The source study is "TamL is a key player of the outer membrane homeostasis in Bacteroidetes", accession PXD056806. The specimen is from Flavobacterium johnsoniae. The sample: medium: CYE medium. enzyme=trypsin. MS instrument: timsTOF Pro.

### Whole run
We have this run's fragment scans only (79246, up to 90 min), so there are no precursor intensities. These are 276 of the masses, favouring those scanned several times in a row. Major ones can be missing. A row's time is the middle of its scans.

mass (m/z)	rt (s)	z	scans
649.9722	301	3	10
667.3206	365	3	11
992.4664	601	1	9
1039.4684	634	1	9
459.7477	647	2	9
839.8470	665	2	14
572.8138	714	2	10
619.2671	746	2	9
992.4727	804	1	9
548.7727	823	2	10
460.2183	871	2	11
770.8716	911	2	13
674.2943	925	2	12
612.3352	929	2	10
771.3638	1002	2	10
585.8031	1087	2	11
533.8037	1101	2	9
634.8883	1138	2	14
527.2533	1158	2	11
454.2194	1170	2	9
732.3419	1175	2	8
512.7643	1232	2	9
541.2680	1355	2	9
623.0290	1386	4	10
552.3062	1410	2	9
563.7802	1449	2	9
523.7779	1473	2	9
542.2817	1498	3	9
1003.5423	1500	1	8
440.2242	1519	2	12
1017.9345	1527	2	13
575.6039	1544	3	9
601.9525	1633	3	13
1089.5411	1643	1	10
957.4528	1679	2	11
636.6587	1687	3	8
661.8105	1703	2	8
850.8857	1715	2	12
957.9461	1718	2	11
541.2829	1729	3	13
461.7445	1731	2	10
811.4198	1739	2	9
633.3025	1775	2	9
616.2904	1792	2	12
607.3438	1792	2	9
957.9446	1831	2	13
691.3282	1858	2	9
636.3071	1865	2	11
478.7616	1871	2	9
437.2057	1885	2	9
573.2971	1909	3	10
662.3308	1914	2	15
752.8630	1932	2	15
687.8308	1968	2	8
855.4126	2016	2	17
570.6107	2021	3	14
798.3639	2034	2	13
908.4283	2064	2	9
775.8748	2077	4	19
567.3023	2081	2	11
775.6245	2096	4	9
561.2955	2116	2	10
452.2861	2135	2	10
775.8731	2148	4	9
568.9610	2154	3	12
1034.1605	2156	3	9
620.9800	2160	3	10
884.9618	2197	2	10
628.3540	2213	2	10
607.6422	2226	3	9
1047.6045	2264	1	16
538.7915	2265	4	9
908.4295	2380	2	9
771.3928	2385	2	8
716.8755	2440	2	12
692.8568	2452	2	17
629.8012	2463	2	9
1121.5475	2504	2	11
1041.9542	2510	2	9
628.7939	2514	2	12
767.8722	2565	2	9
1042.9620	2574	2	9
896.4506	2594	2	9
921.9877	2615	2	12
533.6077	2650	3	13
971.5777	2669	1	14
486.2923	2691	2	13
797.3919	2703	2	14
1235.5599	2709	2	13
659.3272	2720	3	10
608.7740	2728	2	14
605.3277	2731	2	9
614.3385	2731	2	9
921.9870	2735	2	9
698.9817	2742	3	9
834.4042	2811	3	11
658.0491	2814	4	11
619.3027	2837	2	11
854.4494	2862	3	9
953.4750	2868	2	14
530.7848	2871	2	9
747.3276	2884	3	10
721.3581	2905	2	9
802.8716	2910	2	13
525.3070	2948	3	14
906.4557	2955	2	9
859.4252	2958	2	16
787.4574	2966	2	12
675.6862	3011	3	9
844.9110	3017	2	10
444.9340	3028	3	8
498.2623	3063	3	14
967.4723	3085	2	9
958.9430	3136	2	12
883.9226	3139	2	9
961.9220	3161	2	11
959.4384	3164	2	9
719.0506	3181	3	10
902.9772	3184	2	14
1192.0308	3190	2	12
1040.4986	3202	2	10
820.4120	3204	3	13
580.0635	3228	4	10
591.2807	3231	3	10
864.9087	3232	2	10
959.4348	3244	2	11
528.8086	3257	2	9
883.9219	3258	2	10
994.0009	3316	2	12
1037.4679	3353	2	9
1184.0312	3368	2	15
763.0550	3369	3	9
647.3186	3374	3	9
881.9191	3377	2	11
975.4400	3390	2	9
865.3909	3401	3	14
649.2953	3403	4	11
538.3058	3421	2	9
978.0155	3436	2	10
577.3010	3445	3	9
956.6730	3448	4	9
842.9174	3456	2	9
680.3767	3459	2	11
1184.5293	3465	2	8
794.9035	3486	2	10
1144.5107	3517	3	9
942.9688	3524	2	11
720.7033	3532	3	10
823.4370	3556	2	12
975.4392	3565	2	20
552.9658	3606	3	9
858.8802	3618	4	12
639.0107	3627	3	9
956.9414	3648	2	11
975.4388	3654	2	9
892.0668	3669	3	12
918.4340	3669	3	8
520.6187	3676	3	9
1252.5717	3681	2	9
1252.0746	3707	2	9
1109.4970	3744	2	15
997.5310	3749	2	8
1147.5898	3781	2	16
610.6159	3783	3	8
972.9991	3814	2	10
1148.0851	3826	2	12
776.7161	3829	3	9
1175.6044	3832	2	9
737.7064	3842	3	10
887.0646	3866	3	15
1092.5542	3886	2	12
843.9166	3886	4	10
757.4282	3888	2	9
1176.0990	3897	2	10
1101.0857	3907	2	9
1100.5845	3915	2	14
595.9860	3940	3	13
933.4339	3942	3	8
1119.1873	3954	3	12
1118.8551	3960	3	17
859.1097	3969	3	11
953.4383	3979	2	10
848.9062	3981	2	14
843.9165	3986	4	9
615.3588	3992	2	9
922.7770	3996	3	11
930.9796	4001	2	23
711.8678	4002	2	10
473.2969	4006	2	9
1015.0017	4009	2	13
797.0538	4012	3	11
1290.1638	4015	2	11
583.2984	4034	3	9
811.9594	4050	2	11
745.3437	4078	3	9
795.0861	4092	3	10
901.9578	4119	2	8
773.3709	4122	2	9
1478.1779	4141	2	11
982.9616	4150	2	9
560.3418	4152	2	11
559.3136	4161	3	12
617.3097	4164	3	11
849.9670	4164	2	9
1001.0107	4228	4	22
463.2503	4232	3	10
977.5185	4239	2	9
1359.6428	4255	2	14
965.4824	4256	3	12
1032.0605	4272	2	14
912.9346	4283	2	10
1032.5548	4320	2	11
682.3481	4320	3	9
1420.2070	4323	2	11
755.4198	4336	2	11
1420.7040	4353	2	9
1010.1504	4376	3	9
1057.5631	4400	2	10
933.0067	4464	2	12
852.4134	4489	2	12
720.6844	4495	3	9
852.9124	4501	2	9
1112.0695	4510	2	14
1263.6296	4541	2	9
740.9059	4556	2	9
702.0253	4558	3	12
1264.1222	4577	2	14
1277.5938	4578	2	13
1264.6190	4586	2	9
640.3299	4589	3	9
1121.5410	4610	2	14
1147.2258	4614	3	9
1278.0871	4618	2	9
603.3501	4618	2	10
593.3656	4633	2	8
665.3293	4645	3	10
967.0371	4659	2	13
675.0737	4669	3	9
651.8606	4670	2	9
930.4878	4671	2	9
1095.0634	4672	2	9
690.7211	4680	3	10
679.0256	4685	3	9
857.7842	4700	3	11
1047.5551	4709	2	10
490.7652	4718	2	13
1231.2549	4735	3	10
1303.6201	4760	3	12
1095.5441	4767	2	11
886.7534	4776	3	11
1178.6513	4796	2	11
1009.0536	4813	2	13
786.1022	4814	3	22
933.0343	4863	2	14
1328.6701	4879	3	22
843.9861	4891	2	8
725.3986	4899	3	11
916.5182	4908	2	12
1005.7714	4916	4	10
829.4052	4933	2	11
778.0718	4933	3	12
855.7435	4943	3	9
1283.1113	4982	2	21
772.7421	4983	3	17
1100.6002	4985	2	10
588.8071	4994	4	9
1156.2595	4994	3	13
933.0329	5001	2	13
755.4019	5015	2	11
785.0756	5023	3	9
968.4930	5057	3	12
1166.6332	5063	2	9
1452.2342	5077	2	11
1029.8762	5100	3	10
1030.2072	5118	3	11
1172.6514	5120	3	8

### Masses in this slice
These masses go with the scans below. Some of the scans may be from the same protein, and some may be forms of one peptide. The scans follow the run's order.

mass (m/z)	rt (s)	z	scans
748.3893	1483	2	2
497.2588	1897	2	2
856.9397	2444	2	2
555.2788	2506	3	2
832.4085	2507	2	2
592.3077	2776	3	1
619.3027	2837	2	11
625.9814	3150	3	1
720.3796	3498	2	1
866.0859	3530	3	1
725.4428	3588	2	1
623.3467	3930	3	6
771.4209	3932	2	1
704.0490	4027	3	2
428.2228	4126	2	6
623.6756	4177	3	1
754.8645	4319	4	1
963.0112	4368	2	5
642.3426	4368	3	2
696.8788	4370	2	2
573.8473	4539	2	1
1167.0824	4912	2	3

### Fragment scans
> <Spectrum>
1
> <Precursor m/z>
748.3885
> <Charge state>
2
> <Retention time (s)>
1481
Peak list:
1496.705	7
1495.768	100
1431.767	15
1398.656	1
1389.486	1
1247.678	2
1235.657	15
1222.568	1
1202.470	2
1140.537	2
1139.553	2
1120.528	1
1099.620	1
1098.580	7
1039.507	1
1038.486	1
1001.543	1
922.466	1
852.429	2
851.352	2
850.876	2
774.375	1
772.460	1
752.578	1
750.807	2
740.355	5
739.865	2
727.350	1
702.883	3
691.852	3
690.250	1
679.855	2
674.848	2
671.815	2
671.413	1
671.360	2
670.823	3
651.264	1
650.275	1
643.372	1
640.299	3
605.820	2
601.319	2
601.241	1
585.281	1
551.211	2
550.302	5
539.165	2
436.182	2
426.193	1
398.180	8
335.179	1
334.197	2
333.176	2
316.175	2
Sequence: IM[Oxidation]HPDNTVVAQVR, high
Ion assignments:
- 1235.66: y11
- 398.18: b3
- 1098.58: y10
- 691.85: y12^2+
- 739.87: parent-NH3^2+
- 671.41: y6
- 1001.54: y9
- 1222.57: b11
- 772.46: y7

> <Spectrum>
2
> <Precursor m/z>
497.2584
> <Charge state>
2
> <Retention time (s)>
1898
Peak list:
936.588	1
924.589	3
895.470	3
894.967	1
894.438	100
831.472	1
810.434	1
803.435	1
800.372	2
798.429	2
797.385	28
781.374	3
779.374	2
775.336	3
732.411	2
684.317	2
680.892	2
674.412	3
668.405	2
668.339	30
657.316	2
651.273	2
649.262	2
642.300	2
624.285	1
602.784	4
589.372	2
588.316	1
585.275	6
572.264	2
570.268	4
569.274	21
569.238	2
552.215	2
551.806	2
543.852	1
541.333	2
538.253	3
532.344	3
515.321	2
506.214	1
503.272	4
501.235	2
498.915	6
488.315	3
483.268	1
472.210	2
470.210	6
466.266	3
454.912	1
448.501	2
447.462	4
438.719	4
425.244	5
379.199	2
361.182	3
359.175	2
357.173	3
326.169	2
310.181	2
Sequence: VPEVVC[Carbamidomethyl]YK, high
Ion assignments:
- 894.44: y7
- 668.34: y5
- 797.39: y6
- 569.27: y4
- 470.21: y3
- 425.24: b4
- 438.72: y7-H2O^2+
- 326.17: b3
- 310.18: y2
- 359.18: int VVC[Carbamidomethyl]
- 779.37: y6-H2O

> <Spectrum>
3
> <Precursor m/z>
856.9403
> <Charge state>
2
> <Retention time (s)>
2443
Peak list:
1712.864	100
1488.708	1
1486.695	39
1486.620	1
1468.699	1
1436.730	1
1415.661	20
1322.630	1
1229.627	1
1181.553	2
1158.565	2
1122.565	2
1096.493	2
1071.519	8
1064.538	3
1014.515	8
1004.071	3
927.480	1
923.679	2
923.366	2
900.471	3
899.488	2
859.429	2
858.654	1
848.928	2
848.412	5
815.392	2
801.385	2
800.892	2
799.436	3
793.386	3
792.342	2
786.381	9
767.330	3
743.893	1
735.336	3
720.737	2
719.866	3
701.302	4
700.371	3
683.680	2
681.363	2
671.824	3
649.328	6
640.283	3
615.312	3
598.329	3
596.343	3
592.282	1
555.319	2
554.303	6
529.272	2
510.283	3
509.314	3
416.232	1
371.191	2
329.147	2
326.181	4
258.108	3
Sequence: IIAGEASGDLHGSNLMK, high
Ion assignments:
- 1712.86: parent
- 1486.70: y15
- 1415.66: y14
- 786.38: y7
- 1014.52: y9
- 1071.52: y10
- 649.33: y6
- 848.41: parent-NH3^2+
- 615.31: y12^2+
- 735.34: y15-NH3^2+
- 258.11: int AGE
- 1064.54: b11
- 329.15: int AGEA
- 681.36: b8-H2O
- 371.19: int IAGE
- 899.49: y8
- 1158.57: y11
- 555.32: b6
- 927.48: b10
- 1322.63: b14
- 1468.70: y15-H2O

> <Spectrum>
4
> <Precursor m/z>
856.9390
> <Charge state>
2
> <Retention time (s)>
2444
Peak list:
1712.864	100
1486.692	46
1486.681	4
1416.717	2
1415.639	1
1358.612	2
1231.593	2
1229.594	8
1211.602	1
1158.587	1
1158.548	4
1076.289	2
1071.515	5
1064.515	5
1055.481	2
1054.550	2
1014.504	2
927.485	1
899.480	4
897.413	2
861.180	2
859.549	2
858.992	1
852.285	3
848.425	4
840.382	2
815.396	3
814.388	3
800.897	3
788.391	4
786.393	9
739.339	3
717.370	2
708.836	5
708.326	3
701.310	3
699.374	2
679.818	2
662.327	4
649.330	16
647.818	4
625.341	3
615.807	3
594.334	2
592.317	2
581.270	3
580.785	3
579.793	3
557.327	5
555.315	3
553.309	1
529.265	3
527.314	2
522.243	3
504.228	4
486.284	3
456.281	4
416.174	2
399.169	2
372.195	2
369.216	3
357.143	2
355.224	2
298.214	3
The same precursor as scan 3 and at about the same time. Recurring here: that scan's y6, y7, y8, y9, y10, y11, y14 and y15.
Sequence: IIAGEASGDLHGSNLMK, high
Ion assignments:
- 1712.86: parent
- 1486.69: y15
- 649.33: y6
- 786.39: y7
- 1229.59: y12
- 1071.52: y10
- 899.48: y8
- 848.43: parent-NH3^2+
- 1158.55: y11
- 708.33: y14^2+
- 298.21: b3
- 579.79: y11^2+
- 555.32: b6
- 814.39: b9
- 1014.50: y9
- 1358.61: y13
- 592.32: y5
- 679.82: y13^2+
- 699.37: b8
- 927.49: b10
- 1211.60: y12-H2O
- 1415.64: y14

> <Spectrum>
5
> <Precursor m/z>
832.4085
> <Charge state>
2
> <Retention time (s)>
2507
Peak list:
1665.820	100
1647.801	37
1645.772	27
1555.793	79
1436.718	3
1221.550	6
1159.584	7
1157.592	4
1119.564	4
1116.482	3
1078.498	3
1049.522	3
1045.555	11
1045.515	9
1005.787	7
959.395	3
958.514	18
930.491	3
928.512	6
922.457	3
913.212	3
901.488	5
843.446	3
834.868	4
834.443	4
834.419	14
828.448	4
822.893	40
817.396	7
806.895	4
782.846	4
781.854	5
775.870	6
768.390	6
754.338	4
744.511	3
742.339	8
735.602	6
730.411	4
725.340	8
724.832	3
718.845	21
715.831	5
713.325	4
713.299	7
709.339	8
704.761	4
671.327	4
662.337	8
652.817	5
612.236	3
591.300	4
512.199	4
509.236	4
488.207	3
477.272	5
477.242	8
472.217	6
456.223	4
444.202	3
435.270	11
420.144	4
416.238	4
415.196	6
Sequence: LNNYNSGSHEIFLR, high
Ion assignments:
- 718.85: y12^2+
- 958.51: y8
- 1045.56: y9
- 435.27: y3
- 1159.58: y10
- 775.87: y13^2+
- 901.49: y7
- 652.82: y11-H2O^2+
- 488.21: b4-NH3
- 1116.48: b10
- 1436.72: y12

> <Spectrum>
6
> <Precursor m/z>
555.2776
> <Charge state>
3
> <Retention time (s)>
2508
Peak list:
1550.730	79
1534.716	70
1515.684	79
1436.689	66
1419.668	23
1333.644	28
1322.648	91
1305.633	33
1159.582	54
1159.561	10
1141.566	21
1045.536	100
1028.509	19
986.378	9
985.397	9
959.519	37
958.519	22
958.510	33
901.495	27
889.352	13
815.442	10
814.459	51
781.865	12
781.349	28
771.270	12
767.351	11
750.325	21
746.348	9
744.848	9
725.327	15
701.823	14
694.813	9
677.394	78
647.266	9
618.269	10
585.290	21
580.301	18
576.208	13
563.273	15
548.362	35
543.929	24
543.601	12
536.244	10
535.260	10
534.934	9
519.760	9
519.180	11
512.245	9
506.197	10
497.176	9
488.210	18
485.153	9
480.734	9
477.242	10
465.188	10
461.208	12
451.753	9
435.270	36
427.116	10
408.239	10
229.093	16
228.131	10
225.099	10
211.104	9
Same neutral mass as scan 5, at another charge and at about the same time. Recurring here: scan 5's y3, y7, y8, y9, y10 and y12.
Sequence: LNNYNSGSHEIFLR, high
Ion assignments:
- 1045.54: y9
- 1322.65: y11
- 1550.73: y13
- 677.39: y5
- 1436.69: y12
- 1159.58: y10
- 814.46: y6
- 959.52: y8 isotope
- 435.27: y3
- 548.36: y4
- 958.51: y8
- 1305.63: y11-NH3
- 901.50: y7
- 1419.67: y12-NH3
- 1141.57: y10-H2O
- 1028.51: y9-NH3
- 580.30: y10^2+
- 488.21: b4-NH3
- 229.09: int NN
- 767.35: y13-NH3^2+
- 228.13: b2
- 506.20: int NNYN
- 225.10: int SH
- 211.10: b2-NH3

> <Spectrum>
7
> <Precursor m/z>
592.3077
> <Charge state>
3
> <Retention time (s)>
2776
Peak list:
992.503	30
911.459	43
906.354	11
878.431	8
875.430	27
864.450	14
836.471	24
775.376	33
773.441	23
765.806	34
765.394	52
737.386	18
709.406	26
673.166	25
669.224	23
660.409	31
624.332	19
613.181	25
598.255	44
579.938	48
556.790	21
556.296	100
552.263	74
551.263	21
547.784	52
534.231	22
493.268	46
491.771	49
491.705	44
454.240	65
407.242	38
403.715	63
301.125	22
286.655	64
Sequence: SKHIDGVSSVTINDFR, fairly high
Ion assignments:
- 556.30: b11^2+
- 403.72: b8-H2O^2+
- 547.78: b11-NH3^2+
- 765.39: y6
- 911.46: b9
- 992.50: b10-H2O
- 709.41: a7
- 534.23: y4-NH3
- 551.26: y4
- 737.39: b7
- 864.45: y7

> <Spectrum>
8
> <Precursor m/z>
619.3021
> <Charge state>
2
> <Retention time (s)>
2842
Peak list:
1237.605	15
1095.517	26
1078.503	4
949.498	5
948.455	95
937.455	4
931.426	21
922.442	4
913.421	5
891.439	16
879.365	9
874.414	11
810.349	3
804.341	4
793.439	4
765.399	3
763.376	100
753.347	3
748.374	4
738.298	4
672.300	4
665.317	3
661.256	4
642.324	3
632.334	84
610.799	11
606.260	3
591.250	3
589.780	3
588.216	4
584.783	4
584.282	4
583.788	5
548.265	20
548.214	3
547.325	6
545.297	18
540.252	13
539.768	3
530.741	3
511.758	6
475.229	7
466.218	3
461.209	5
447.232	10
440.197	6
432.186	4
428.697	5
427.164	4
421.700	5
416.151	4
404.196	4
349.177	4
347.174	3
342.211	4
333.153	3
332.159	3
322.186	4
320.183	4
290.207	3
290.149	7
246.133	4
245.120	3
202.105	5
Sequence: AAFGQMSDAALR, high
Ion assignments:
- 763.38: y7
- 948.46: y9
- 632.33: y6
- 1095.52: y10
- 931.43: y9-NH3
- 548.27: y10^2+
- 545.30: y5
- 891.44: y8
- 1237.61: parent
- 874.41: y8-NH3
- 447.23: a5
- 879.37: b9
- 290.15: b3
- 475.23: b5
- 583.79: y11^2+
- 342.21: y3-NH3
- 1078.50: y10-NH3
- 466.22: y9-NH3^2+
- 333.15: int FGQ
- 347.17: b4

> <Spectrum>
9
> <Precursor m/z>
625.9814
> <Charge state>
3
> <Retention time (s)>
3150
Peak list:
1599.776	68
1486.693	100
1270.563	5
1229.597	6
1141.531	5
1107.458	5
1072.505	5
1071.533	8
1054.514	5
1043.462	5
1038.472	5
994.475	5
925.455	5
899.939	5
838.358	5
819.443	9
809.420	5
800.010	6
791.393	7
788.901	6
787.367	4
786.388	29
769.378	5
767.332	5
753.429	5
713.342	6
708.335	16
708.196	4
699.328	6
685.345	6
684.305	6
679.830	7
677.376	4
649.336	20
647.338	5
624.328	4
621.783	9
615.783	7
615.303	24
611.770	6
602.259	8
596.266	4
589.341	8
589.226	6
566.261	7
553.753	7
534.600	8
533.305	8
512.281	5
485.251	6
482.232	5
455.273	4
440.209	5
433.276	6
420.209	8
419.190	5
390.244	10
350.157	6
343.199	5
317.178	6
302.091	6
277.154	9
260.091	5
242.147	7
Relative to scan 3, this peptide measures about 163.06 Da heavier. Shared peaks include scan 3's y6, y7, y10, y12^2+ and y15.
Sequence: YIIAGEASGDLHGSNLMK, fairly high
Ion assignments:
- 1486.69: y15
- 1599.78: y16
- 786.39: y7
- 615.30: y12^2+
- 649.34: y6
- 708.34: y14^2+
- 390.24: b3
- 277.15: b2
- 1071.53: y10
- 791.39: b16-NH3^2+
- 679.83: y13^2+
- 699.33: y14-H2O^2+
- 1229.60: y12
- 260.09: int SGD
- 647.34: b6
- 769.38: y7-NH3
- 1054.51: y10-NH3
- 1141.53: y11-NH3

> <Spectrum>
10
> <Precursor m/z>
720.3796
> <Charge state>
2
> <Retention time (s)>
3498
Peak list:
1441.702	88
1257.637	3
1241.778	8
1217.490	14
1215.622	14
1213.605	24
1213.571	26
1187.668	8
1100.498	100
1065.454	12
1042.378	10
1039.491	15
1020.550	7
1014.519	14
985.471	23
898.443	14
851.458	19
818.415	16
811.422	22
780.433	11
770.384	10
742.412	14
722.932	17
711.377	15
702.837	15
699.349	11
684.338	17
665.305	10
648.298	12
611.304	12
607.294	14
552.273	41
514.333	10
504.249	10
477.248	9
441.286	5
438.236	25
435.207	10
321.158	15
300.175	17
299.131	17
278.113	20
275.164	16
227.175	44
Sequence: IILDSQAFNYQK, high
Ion assignments:
- 1100.50: y9
- 227.18: b2
- 552.27: y4
- 1213.57: y10
- 438.24: y3
- 985.47: y8
- 711.38: parent-H2O^2+
- 607.29: y10^2+
- 898.44: y7
- 699.35: y5
- 770.38: y6

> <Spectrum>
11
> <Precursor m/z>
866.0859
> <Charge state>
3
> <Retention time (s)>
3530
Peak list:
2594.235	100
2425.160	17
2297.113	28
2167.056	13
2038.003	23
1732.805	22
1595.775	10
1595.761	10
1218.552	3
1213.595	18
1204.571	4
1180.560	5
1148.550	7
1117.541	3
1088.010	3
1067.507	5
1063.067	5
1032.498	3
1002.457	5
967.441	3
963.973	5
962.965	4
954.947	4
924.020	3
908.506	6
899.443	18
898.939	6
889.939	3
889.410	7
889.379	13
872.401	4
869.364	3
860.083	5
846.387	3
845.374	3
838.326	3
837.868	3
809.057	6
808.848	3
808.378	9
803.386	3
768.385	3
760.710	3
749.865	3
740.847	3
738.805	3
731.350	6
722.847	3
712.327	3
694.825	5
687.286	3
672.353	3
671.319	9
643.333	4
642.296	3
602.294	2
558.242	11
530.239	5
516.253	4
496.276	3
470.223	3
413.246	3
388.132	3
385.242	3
Sequence: GIEEELQPHGYQVIIC[Carbamidomethyl]QTHESK selected as M+1, fairly high
Ion assignments:
- 2038.00: y17
- 899.44: y15^2+ isotope
- 2425.16: y20
- 889.38: y7
- 2167.06: y18
- 558.24: b5
- 671.32: b6
- 1148.55: y19^2+
- 898.94: y15^2+
- 530.24: a5
- 1002.46: y8
- 860.08: parent-NH3^3+
- 962.97: y16^2+
- 1204.57: y20-NH3^2+
- 388.13: int EEE
- 740.85: b13^2+
- 889.94: y15-H2O^2+
- 712.33: y6-NH3

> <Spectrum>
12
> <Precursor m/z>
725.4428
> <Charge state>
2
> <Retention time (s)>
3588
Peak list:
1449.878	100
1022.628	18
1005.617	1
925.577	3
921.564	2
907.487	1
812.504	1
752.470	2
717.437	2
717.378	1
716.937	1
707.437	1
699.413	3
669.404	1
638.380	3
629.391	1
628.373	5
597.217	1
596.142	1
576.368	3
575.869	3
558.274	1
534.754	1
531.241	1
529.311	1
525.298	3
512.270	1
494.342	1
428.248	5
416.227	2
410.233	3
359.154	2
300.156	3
Sequence: LGEKPIIAVLPGSR, high
Ion assignments:
- 1449.88: parent
- 1022.63: y10
- 628.37: y6
- 428.25: b4
- 300.16: b3
- 576.37: y11^2+ isotope
- 699.41: y7
- 638.38: b6
- 410.23: b4-H2O
- 575.87: y11^2+
- 925.58: y9
- 525.30: b5
- 921.56: b9
- 416.23: y4
- 529.31: y5
- 1005.62: y10-NH3
- 716.94: parent-NH3^2+
- 812.50: y8
- 512.27: y5-NH3
- 629.39: b13-H2O^2+

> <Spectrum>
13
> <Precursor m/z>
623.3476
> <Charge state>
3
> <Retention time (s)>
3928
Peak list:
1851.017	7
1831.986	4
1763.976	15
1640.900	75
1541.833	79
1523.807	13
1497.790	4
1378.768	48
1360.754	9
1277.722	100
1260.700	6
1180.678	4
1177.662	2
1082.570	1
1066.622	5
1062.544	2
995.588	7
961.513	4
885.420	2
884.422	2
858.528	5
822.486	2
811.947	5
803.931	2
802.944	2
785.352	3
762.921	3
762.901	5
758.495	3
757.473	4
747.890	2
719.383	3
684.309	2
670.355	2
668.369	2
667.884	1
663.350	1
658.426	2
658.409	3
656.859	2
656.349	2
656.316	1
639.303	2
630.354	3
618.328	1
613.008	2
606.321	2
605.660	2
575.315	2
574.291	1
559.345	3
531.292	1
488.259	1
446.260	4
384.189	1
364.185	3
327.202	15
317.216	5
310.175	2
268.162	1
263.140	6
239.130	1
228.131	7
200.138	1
Sequence: NLVYTPNAHTVVIELGK, high
Ion assignments:
- 1277.72: y12
- 1541.83: y14
- 1640.90: y15
- 1378.77: y13
- 327.20: b3
- 1523.81: y14-H2O
- 1360.75: y13-H2O
- 995.59: y9
- 228.13: b2
- 1260.70: y12-NH3
- 263.14: int VY
- 811.95: y15-H2O^2+
- 317.22: y3
- 858.53: y8
- 1066.62: y10
- 762.90: y14-NH3^2+
- 446.26: y4
- 1180.68: y11
- 757.47: y7
- 559.35: y5
- 630.35: y12-H2O^2+
- 364.19: int VYT
- 658.41: y6
- 670.36: b6-H2O
- 310.18: b3-NH3
- 574.29: b5-NH3
- 384.19: int TPNA
- 200.14: a2

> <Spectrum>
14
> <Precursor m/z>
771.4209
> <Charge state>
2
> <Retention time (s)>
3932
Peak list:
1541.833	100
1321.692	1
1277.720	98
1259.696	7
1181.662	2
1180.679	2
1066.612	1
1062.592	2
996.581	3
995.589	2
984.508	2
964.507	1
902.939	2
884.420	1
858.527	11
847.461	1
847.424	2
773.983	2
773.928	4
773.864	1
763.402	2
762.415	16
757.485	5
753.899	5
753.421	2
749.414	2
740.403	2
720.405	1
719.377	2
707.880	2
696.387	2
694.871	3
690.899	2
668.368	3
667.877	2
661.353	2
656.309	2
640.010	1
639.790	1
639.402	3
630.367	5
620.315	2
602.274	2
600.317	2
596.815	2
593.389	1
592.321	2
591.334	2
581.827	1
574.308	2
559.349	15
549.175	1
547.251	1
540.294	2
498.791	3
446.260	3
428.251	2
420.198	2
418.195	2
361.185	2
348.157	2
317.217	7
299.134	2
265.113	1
Against scan 13, this peptide measures about 326.19 Da lighter. Shared peaks include that scan's y4, y5, y7, y8, y9, y10, y11 and y12.
Sequence: YTPNAHTVVIELGK, high
Ion assignments:
- 1541.83: parent
- 1277.72: y12
- 762.42: parent-H2O^2+
- 559.35: y5
- 858.53: y8
- 317.22: y3
- 1259.70: y12-H2O
- 757.49: y7
- 630.37: y12-H2O^2+
- 446.26: y4
- 1180.68: y11
- 620.32: int PNAHTV
- 420.20: int PNAH
- 995.59: y9
- 428.25: y4-H2O
- 884.42: b8
- 1321.69: b12-NH3
- 547.25: b5
- 581.83: y11-H2O^2+
- 1066.61: y10

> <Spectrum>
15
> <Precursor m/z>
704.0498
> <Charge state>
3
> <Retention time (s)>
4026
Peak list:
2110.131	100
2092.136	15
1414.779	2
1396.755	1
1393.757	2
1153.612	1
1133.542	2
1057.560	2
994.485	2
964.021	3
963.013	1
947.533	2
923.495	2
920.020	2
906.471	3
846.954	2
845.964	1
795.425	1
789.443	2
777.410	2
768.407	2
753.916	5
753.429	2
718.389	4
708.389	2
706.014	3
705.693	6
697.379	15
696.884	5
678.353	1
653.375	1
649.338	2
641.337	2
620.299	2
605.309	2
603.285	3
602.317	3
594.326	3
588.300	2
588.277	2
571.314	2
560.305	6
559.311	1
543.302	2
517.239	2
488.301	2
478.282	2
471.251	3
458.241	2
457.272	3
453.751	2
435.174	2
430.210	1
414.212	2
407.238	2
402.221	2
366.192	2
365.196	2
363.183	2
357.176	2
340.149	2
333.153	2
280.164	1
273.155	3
Sequence: GKSFNAILQDIQVHPVTDK, high
Ion assignments:
- 2110.13: parent
- 696.88: y12^2+
- 718.39: b7
- 273.16: b3
- 594.33: b11^2+
- 906.47: y8-NH3
- 363.18: y3
- 407.24: b8-H2O^2+
- 605.31: b6
- 1414.78: b13
- 588.28: b6-NH3
- 402.22: b4-H2O
- 649.34: b12-H2O^2+
- 517.24: b5-NH3
- 753.43: y13^2+
- 777.41: y7-H2O
- 923.50: y8
- 559.31: y5
- 1396.76: b13-H2O
- 795.43: y7
- 963.01: y17^2+
- 678.35: y6-H2O
- 845.96: y15^2+

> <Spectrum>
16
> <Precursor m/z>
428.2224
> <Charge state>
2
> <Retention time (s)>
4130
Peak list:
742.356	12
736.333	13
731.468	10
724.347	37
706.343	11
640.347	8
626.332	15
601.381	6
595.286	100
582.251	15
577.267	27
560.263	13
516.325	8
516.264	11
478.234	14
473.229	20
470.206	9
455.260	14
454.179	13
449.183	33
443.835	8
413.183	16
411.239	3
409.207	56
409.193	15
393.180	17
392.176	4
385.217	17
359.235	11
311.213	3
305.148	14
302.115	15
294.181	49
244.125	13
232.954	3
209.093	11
Sequence: no confident match

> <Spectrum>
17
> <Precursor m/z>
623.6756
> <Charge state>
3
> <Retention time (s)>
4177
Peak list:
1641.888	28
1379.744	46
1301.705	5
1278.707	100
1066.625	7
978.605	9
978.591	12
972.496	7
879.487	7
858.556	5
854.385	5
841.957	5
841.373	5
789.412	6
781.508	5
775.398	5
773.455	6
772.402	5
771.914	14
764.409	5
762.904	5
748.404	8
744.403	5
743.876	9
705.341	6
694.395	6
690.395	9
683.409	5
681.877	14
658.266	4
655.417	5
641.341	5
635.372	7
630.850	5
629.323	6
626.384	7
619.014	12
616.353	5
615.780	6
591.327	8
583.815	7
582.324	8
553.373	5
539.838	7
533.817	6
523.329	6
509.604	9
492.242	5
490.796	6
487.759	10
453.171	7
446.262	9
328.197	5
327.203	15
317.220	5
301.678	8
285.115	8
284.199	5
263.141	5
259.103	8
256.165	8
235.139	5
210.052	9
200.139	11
Against scan 13, the neutral mass is about 0.98 Da heavier. The peaks in common include scan 13's b3, y3, y4 and y10. Moved by the same mass: that scan's y12 to 1278.71, y13 to 1379.74, y15 to 1641.89.
Sequence: NLVYTPN[Deamidated]AHTVVIELGK, high
Ion assignments:
- 1278.71: y12
- 1379.74: y13
- 1641.89: y15
- 327.20: b3
- 771.91: y14^2+
- 200.14: a2
- 446.26: y4
- 582.32: y11-H2O^2+
- 591.33: y11^2+
- 1066.63: y10
- 533.82: y10^2+
- 317.22: y3
- 263.14: int VY
- 762.90: y14-H2O^2+
- 630.85: y12-H2O^2+

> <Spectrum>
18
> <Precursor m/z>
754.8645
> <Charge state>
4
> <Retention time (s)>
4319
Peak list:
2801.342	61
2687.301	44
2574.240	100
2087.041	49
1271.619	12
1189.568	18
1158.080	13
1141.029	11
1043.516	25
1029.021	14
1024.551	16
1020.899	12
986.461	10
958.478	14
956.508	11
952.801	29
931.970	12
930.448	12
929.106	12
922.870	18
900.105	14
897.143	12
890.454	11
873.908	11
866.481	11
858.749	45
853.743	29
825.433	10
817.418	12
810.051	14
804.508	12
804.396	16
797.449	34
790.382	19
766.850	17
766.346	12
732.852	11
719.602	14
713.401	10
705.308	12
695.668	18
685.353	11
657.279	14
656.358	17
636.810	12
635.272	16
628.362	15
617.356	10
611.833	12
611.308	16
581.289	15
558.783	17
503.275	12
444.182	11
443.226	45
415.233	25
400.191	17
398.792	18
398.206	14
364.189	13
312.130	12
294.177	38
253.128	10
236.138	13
Sequence: GSANIFNLDPNKLTPEHQGDPQFSDFK, fairly high
Ion assignments:
- 2574.24: y22
- 2801.34: y24
- 443.23: b5
- 858.75: y22^3+
- 2687.30: y23
- 294.18: y2
- 695.67: y18^3+
- 766.85: y13^2+ isotope
- 312.13: b4-H2O
- 1271.62: b12
- 766.35: y13^2+
- 817.42: b8

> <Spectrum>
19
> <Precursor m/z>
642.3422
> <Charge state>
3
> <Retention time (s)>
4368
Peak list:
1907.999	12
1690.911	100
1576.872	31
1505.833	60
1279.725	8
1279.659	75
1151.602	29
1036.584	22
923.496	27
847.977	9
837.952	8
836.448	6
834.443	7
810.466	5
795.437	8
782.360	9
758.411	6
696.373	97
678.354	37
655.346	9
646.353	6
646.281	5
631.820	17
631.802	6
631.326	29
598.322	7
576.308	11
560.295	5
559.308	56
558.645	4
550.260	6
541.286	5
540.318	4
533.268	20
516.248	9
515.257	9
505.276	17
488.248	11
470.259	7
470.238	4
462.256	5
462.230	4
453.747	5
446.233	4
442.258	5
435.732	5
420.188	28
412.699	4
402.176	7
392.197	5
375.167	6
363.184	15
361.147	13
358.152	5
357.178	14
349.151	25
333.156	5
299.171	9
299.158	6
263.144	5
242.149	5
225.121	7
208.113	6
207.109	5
Compared with scan 15, the neutral mass is about 185.12 Da lighter. Recurring here: scan 15's y3, y5, y7 and y8. Moved by the same mass: scan 15's b6 to 420.19 (b4 here), b7 to 533.27 (b5 here).
Sequence: SFNAILQDIQVHPVTDK, high
Ion assignments:
- 1690.91: y15
- 696.37: y6
- 1279.66: y11
- 1505.83: y13
- 559.31: y5
- 678.35: y6-H2O
- 1576.87: y14
- 1151.60: y10
- 631.33: y11-H2O^2+
- 420.19: b4
- 923.50: y8
- 349.15: b3
- 1036.58: y9
- 533.27: b5
- 505.28: a5
- 631.82: y11-NH3^2+
- 363.18: y3
- 357.18: int LQD
- 576.31: y10^2+
- 515.26: b5-H2O
- 299.17: int NAI
- 516.25: b5-NH3
- 795.44: y7
- 470.26: int ILQD
- 402.18: b4-H2O
- 646.35: b6
- 462.26: y4
- 242.15: int LQ
- 333.16: int FNA

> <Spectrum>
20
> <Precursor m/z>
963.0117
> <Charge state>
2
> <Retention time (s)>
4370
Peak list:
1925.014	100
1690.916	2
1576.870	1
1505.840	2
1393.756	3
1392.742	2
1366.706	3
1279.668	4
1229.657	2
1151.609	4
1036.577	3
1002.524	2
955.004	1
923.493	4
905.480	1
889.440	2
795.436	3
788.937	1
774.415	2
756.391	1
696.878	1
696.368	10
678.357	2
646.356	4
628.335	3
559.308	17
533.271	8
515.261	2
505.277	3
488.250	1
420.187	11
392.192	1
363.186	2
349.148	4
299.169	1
The same neutral mass as scan 19, at another charge and at about the same time. Recurring here: scan 19's y7, y8, y9, y10, y11, y13, y14 and y15.
Sequence: SFNAILQDIQVHPVTDK, high
Ion assignments:
- 1925.01: parent
- 559.31: y5
- 420.19: b4
- 696.37: y6
- 533.27: b5
- 1151.61: y10
- 1279.67: y11
- 646.36: b6
- 923.49: y8
- 349.15: b3
- 795.44: y7
- 1393.76: y12 isotope
- 505.28: a5
- 1036.58: y9
- 1366.71: b12
- 889.44: b8
- 1690.92: y15
- 678.36: y6-H2O
- 1505.84: y13
- 1392.74: y12
- 774.42: b7
- 363.19: y3
- 1229.66: b11
- 515.26: b5-H2O
- 1002.52: b9
- 392.19: a4
- 905.48: y8-H2O
- 788.94: y14^2+
- 1576.87: y14
- 299.17: int NAI
- 696.88: y12^2+

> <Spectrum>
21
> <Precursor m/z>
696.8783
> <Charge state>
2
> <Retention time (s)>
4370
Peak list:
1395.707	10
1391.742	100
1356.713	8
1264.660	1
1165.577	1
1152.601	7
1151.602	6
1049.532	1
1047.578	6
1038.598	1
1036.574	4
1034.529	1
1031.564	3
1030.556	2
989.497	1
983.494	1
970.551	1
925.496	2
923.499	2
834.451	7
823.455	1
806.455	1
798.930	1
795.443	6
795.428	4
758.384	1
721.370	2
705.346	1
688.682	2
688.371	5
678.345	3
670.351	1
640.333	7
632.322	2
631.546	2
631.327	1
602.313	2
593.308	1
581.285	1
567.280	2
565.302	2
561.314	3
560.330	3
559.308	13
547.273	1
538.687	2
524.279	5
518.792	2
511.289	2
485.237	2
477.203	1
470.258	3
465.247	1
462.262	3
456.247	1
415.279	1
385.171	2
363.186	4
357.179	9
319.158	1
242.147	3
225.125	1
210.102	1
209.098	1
Against scan 19, this peptide measures about 532.26 Da lighter. Recurring here: that scan's y3, y4, y5, y7, y8, y9 and y10.
Sequence: LQDIQVHPVTDK, high
Ion assignments:
- 559.31: y5
- 357.18: b3
- 640.33: y11^2+
- 1152.60: y10 isotope
- 834.45: b7
- 1151.60: y10
- 795.44: y7
- 688.37: parent-NH3^2+
- 363.19: y3
- 1036.57: y9
- 470.26: b4
- 678.35: y6-H2O
- 462.26: y4
- 242.15: b2
- 485.24: int QDIQ
- 923.50: y8
- 518.79: y9^2+
- 1030.56: b9
- 631.33: y11-H2O^2+
- 806.46: a7
- 581.29: b5-NH3
- 456.25: int DIQV
- 225.13: b2-NH3

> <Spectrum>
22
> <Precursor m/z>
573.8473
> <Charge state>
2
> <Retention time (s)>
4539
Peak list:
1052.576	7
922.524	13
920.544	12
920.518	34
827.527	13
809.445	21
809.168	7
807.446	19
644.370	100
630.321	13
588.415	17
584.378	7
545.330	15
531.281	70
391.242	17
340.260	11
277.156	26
Sequence: LLLYLLENR, high
Ion assignments:
- 644.37: y5
- 531.28: y4
- 920.52: y7
- 277.16: int LY
- 807.45: y6
- 340.26: b3

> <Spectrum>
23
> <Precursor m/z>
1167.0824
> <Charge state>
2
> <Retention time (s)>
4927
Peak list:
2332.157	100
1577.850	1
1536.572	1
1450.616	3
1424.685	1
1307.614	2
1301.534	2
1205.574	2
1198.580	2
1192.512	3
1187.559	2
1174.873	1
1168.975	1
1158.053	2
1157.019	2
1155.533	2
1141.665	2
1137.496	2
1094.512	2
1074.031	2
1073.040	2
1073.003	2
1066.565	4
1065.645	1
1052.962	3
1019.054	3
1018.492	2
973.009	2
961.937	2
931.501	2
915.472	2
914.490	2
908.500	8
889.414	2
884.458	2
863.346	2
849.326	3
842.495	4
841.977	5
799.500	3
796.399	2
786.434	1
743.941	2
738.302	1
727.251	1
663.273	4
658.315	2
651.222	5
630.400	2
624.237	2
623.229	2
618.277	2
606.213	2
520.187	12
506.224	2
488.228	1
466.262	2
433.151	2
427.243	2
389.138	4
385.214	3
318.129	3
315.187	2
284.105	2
Sequence: SDWMMPTPFVLNDAVIIQQK, medium; SDWMMPTPFVLNDAVLIQQK, very low
Ion assignments for the first candidate:
- 520.19: b4
- 651.22: b5
- 841.98: y15^2+
- 1192.51: b10
- 799.50: y7
- 849.33: b7
- 973.01: y17^2+
- 1141.67: y10
- 623.23: a5

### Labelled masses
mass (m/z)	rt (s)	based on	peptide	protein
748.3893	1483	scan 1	IM[Oxidation]HPDNTVVAQVR	rplY
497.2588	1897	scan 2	VPEVVC[Carbamidomethyl]YK	Lipid-A-disaccharide synthase (A0A1M6QS95)
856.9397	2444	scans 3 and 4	IIAGEASGDLHGSNLMK	Lipid-A-disaccharide synthase (A0A1M6QS95)
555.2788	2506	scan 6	LNNYNSGSHEIFLR	Type IX secretion system membrane protein PorP/SprF (A5FCV6)
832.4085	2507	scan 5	LNNYNSGSHEIFLR	Type IX secretion system membrane protein PorP/SprF (A5FCV6)
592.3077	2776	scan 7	SKHIDGVSSVTINDFR	LacI family transcriptional regulator (A0A1J7BMB7)
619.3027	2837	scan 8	AAFGQMSDAALR	50S ribosomal protein L27 (A0A1M6P2X7)
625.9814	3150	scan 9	YIIAGEASGDLHGSNLMK	Lipid-A-disaccharide synthase (A0A1M6QS95)
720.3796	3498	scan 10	IILDSQAFNYQK	Glycosyltransferase involved in cell wall bisynthesis (A0A1M5P838)
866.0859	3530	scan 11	GIEEELQPHGYQVIIC[Carbamidomethyl]QTHESK selected as M+1	a variant or close relative of LacI family transcriptional regulator (A0A1J7BMB7)
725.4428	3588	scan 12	LGEKPIIAVLPGSR	Lipid-A-disaccharide synthase (A0A1M6QS95)
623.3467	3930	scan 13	NLVYTPNAHTVVIELGK	rplY
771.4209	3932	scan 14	YTPNAHTVVIELGK	rplY
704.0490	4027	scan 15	GKSFNAILQDIQVHPVTDK	rplY
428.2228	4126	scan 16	unknown	-
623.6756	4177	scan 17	NLVYTPN[Deamidated]AHTVVIELGK	rplY
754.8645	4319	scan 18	GSANIFNLDPNKLTPEHQGDPQFSDFK	Type IX secretion system membrane protein PorP/SprF (A5FCV6)
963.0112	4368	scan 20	SFNAILQDIQVHPVTDK	rplY
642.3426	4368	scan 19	SFNAILQDIQVHPVTDK	rplY
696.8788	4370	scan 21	LQDIQVHPVTDK	rplY
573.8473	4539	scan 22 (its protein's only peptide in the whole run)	LLLYLLENR	DNA-binding response regulator, OmpR family, contains REC and winged-helix (WHTH) domain (A0A1M5QIB1) (rests on one peptide)
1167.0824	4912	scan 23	SDWMMPTPFVLNDAVIIQQK (I or L uncertain)	Vacuolar membrane protease (A5FLL2)

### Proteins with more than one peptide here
- Scans 1, 13, 14, 15, 17, 19, 20 and 21: 6 peptides of Large ribosomal subunit protein bL25 (rplY, A5FKV4). These scans cover residues 50-85 and 166-178 of its 203 residues.
- Scans 2, 3, 4, 9 and 12: 4 peptides of Lipid-A-disaccharide synthase (SAMN05444388_101514, A0A1M6QS95). These scans cover residues 4-21, 184-197 and 275-282 of its 371 residues.
- Scans 5, 6 and 18: 2 peptides of Type IX secretion system membrane protein PorP/SprF (Fjoh_3951, A5FCV6). These scans cover residues 118-144 and 274-287 of its 303 residues.
- Scans 7 and 11: 2 peptides of LacI family transcriptional regulator (BKM63_20815, A0A1J7BMB7) or of its close relatives.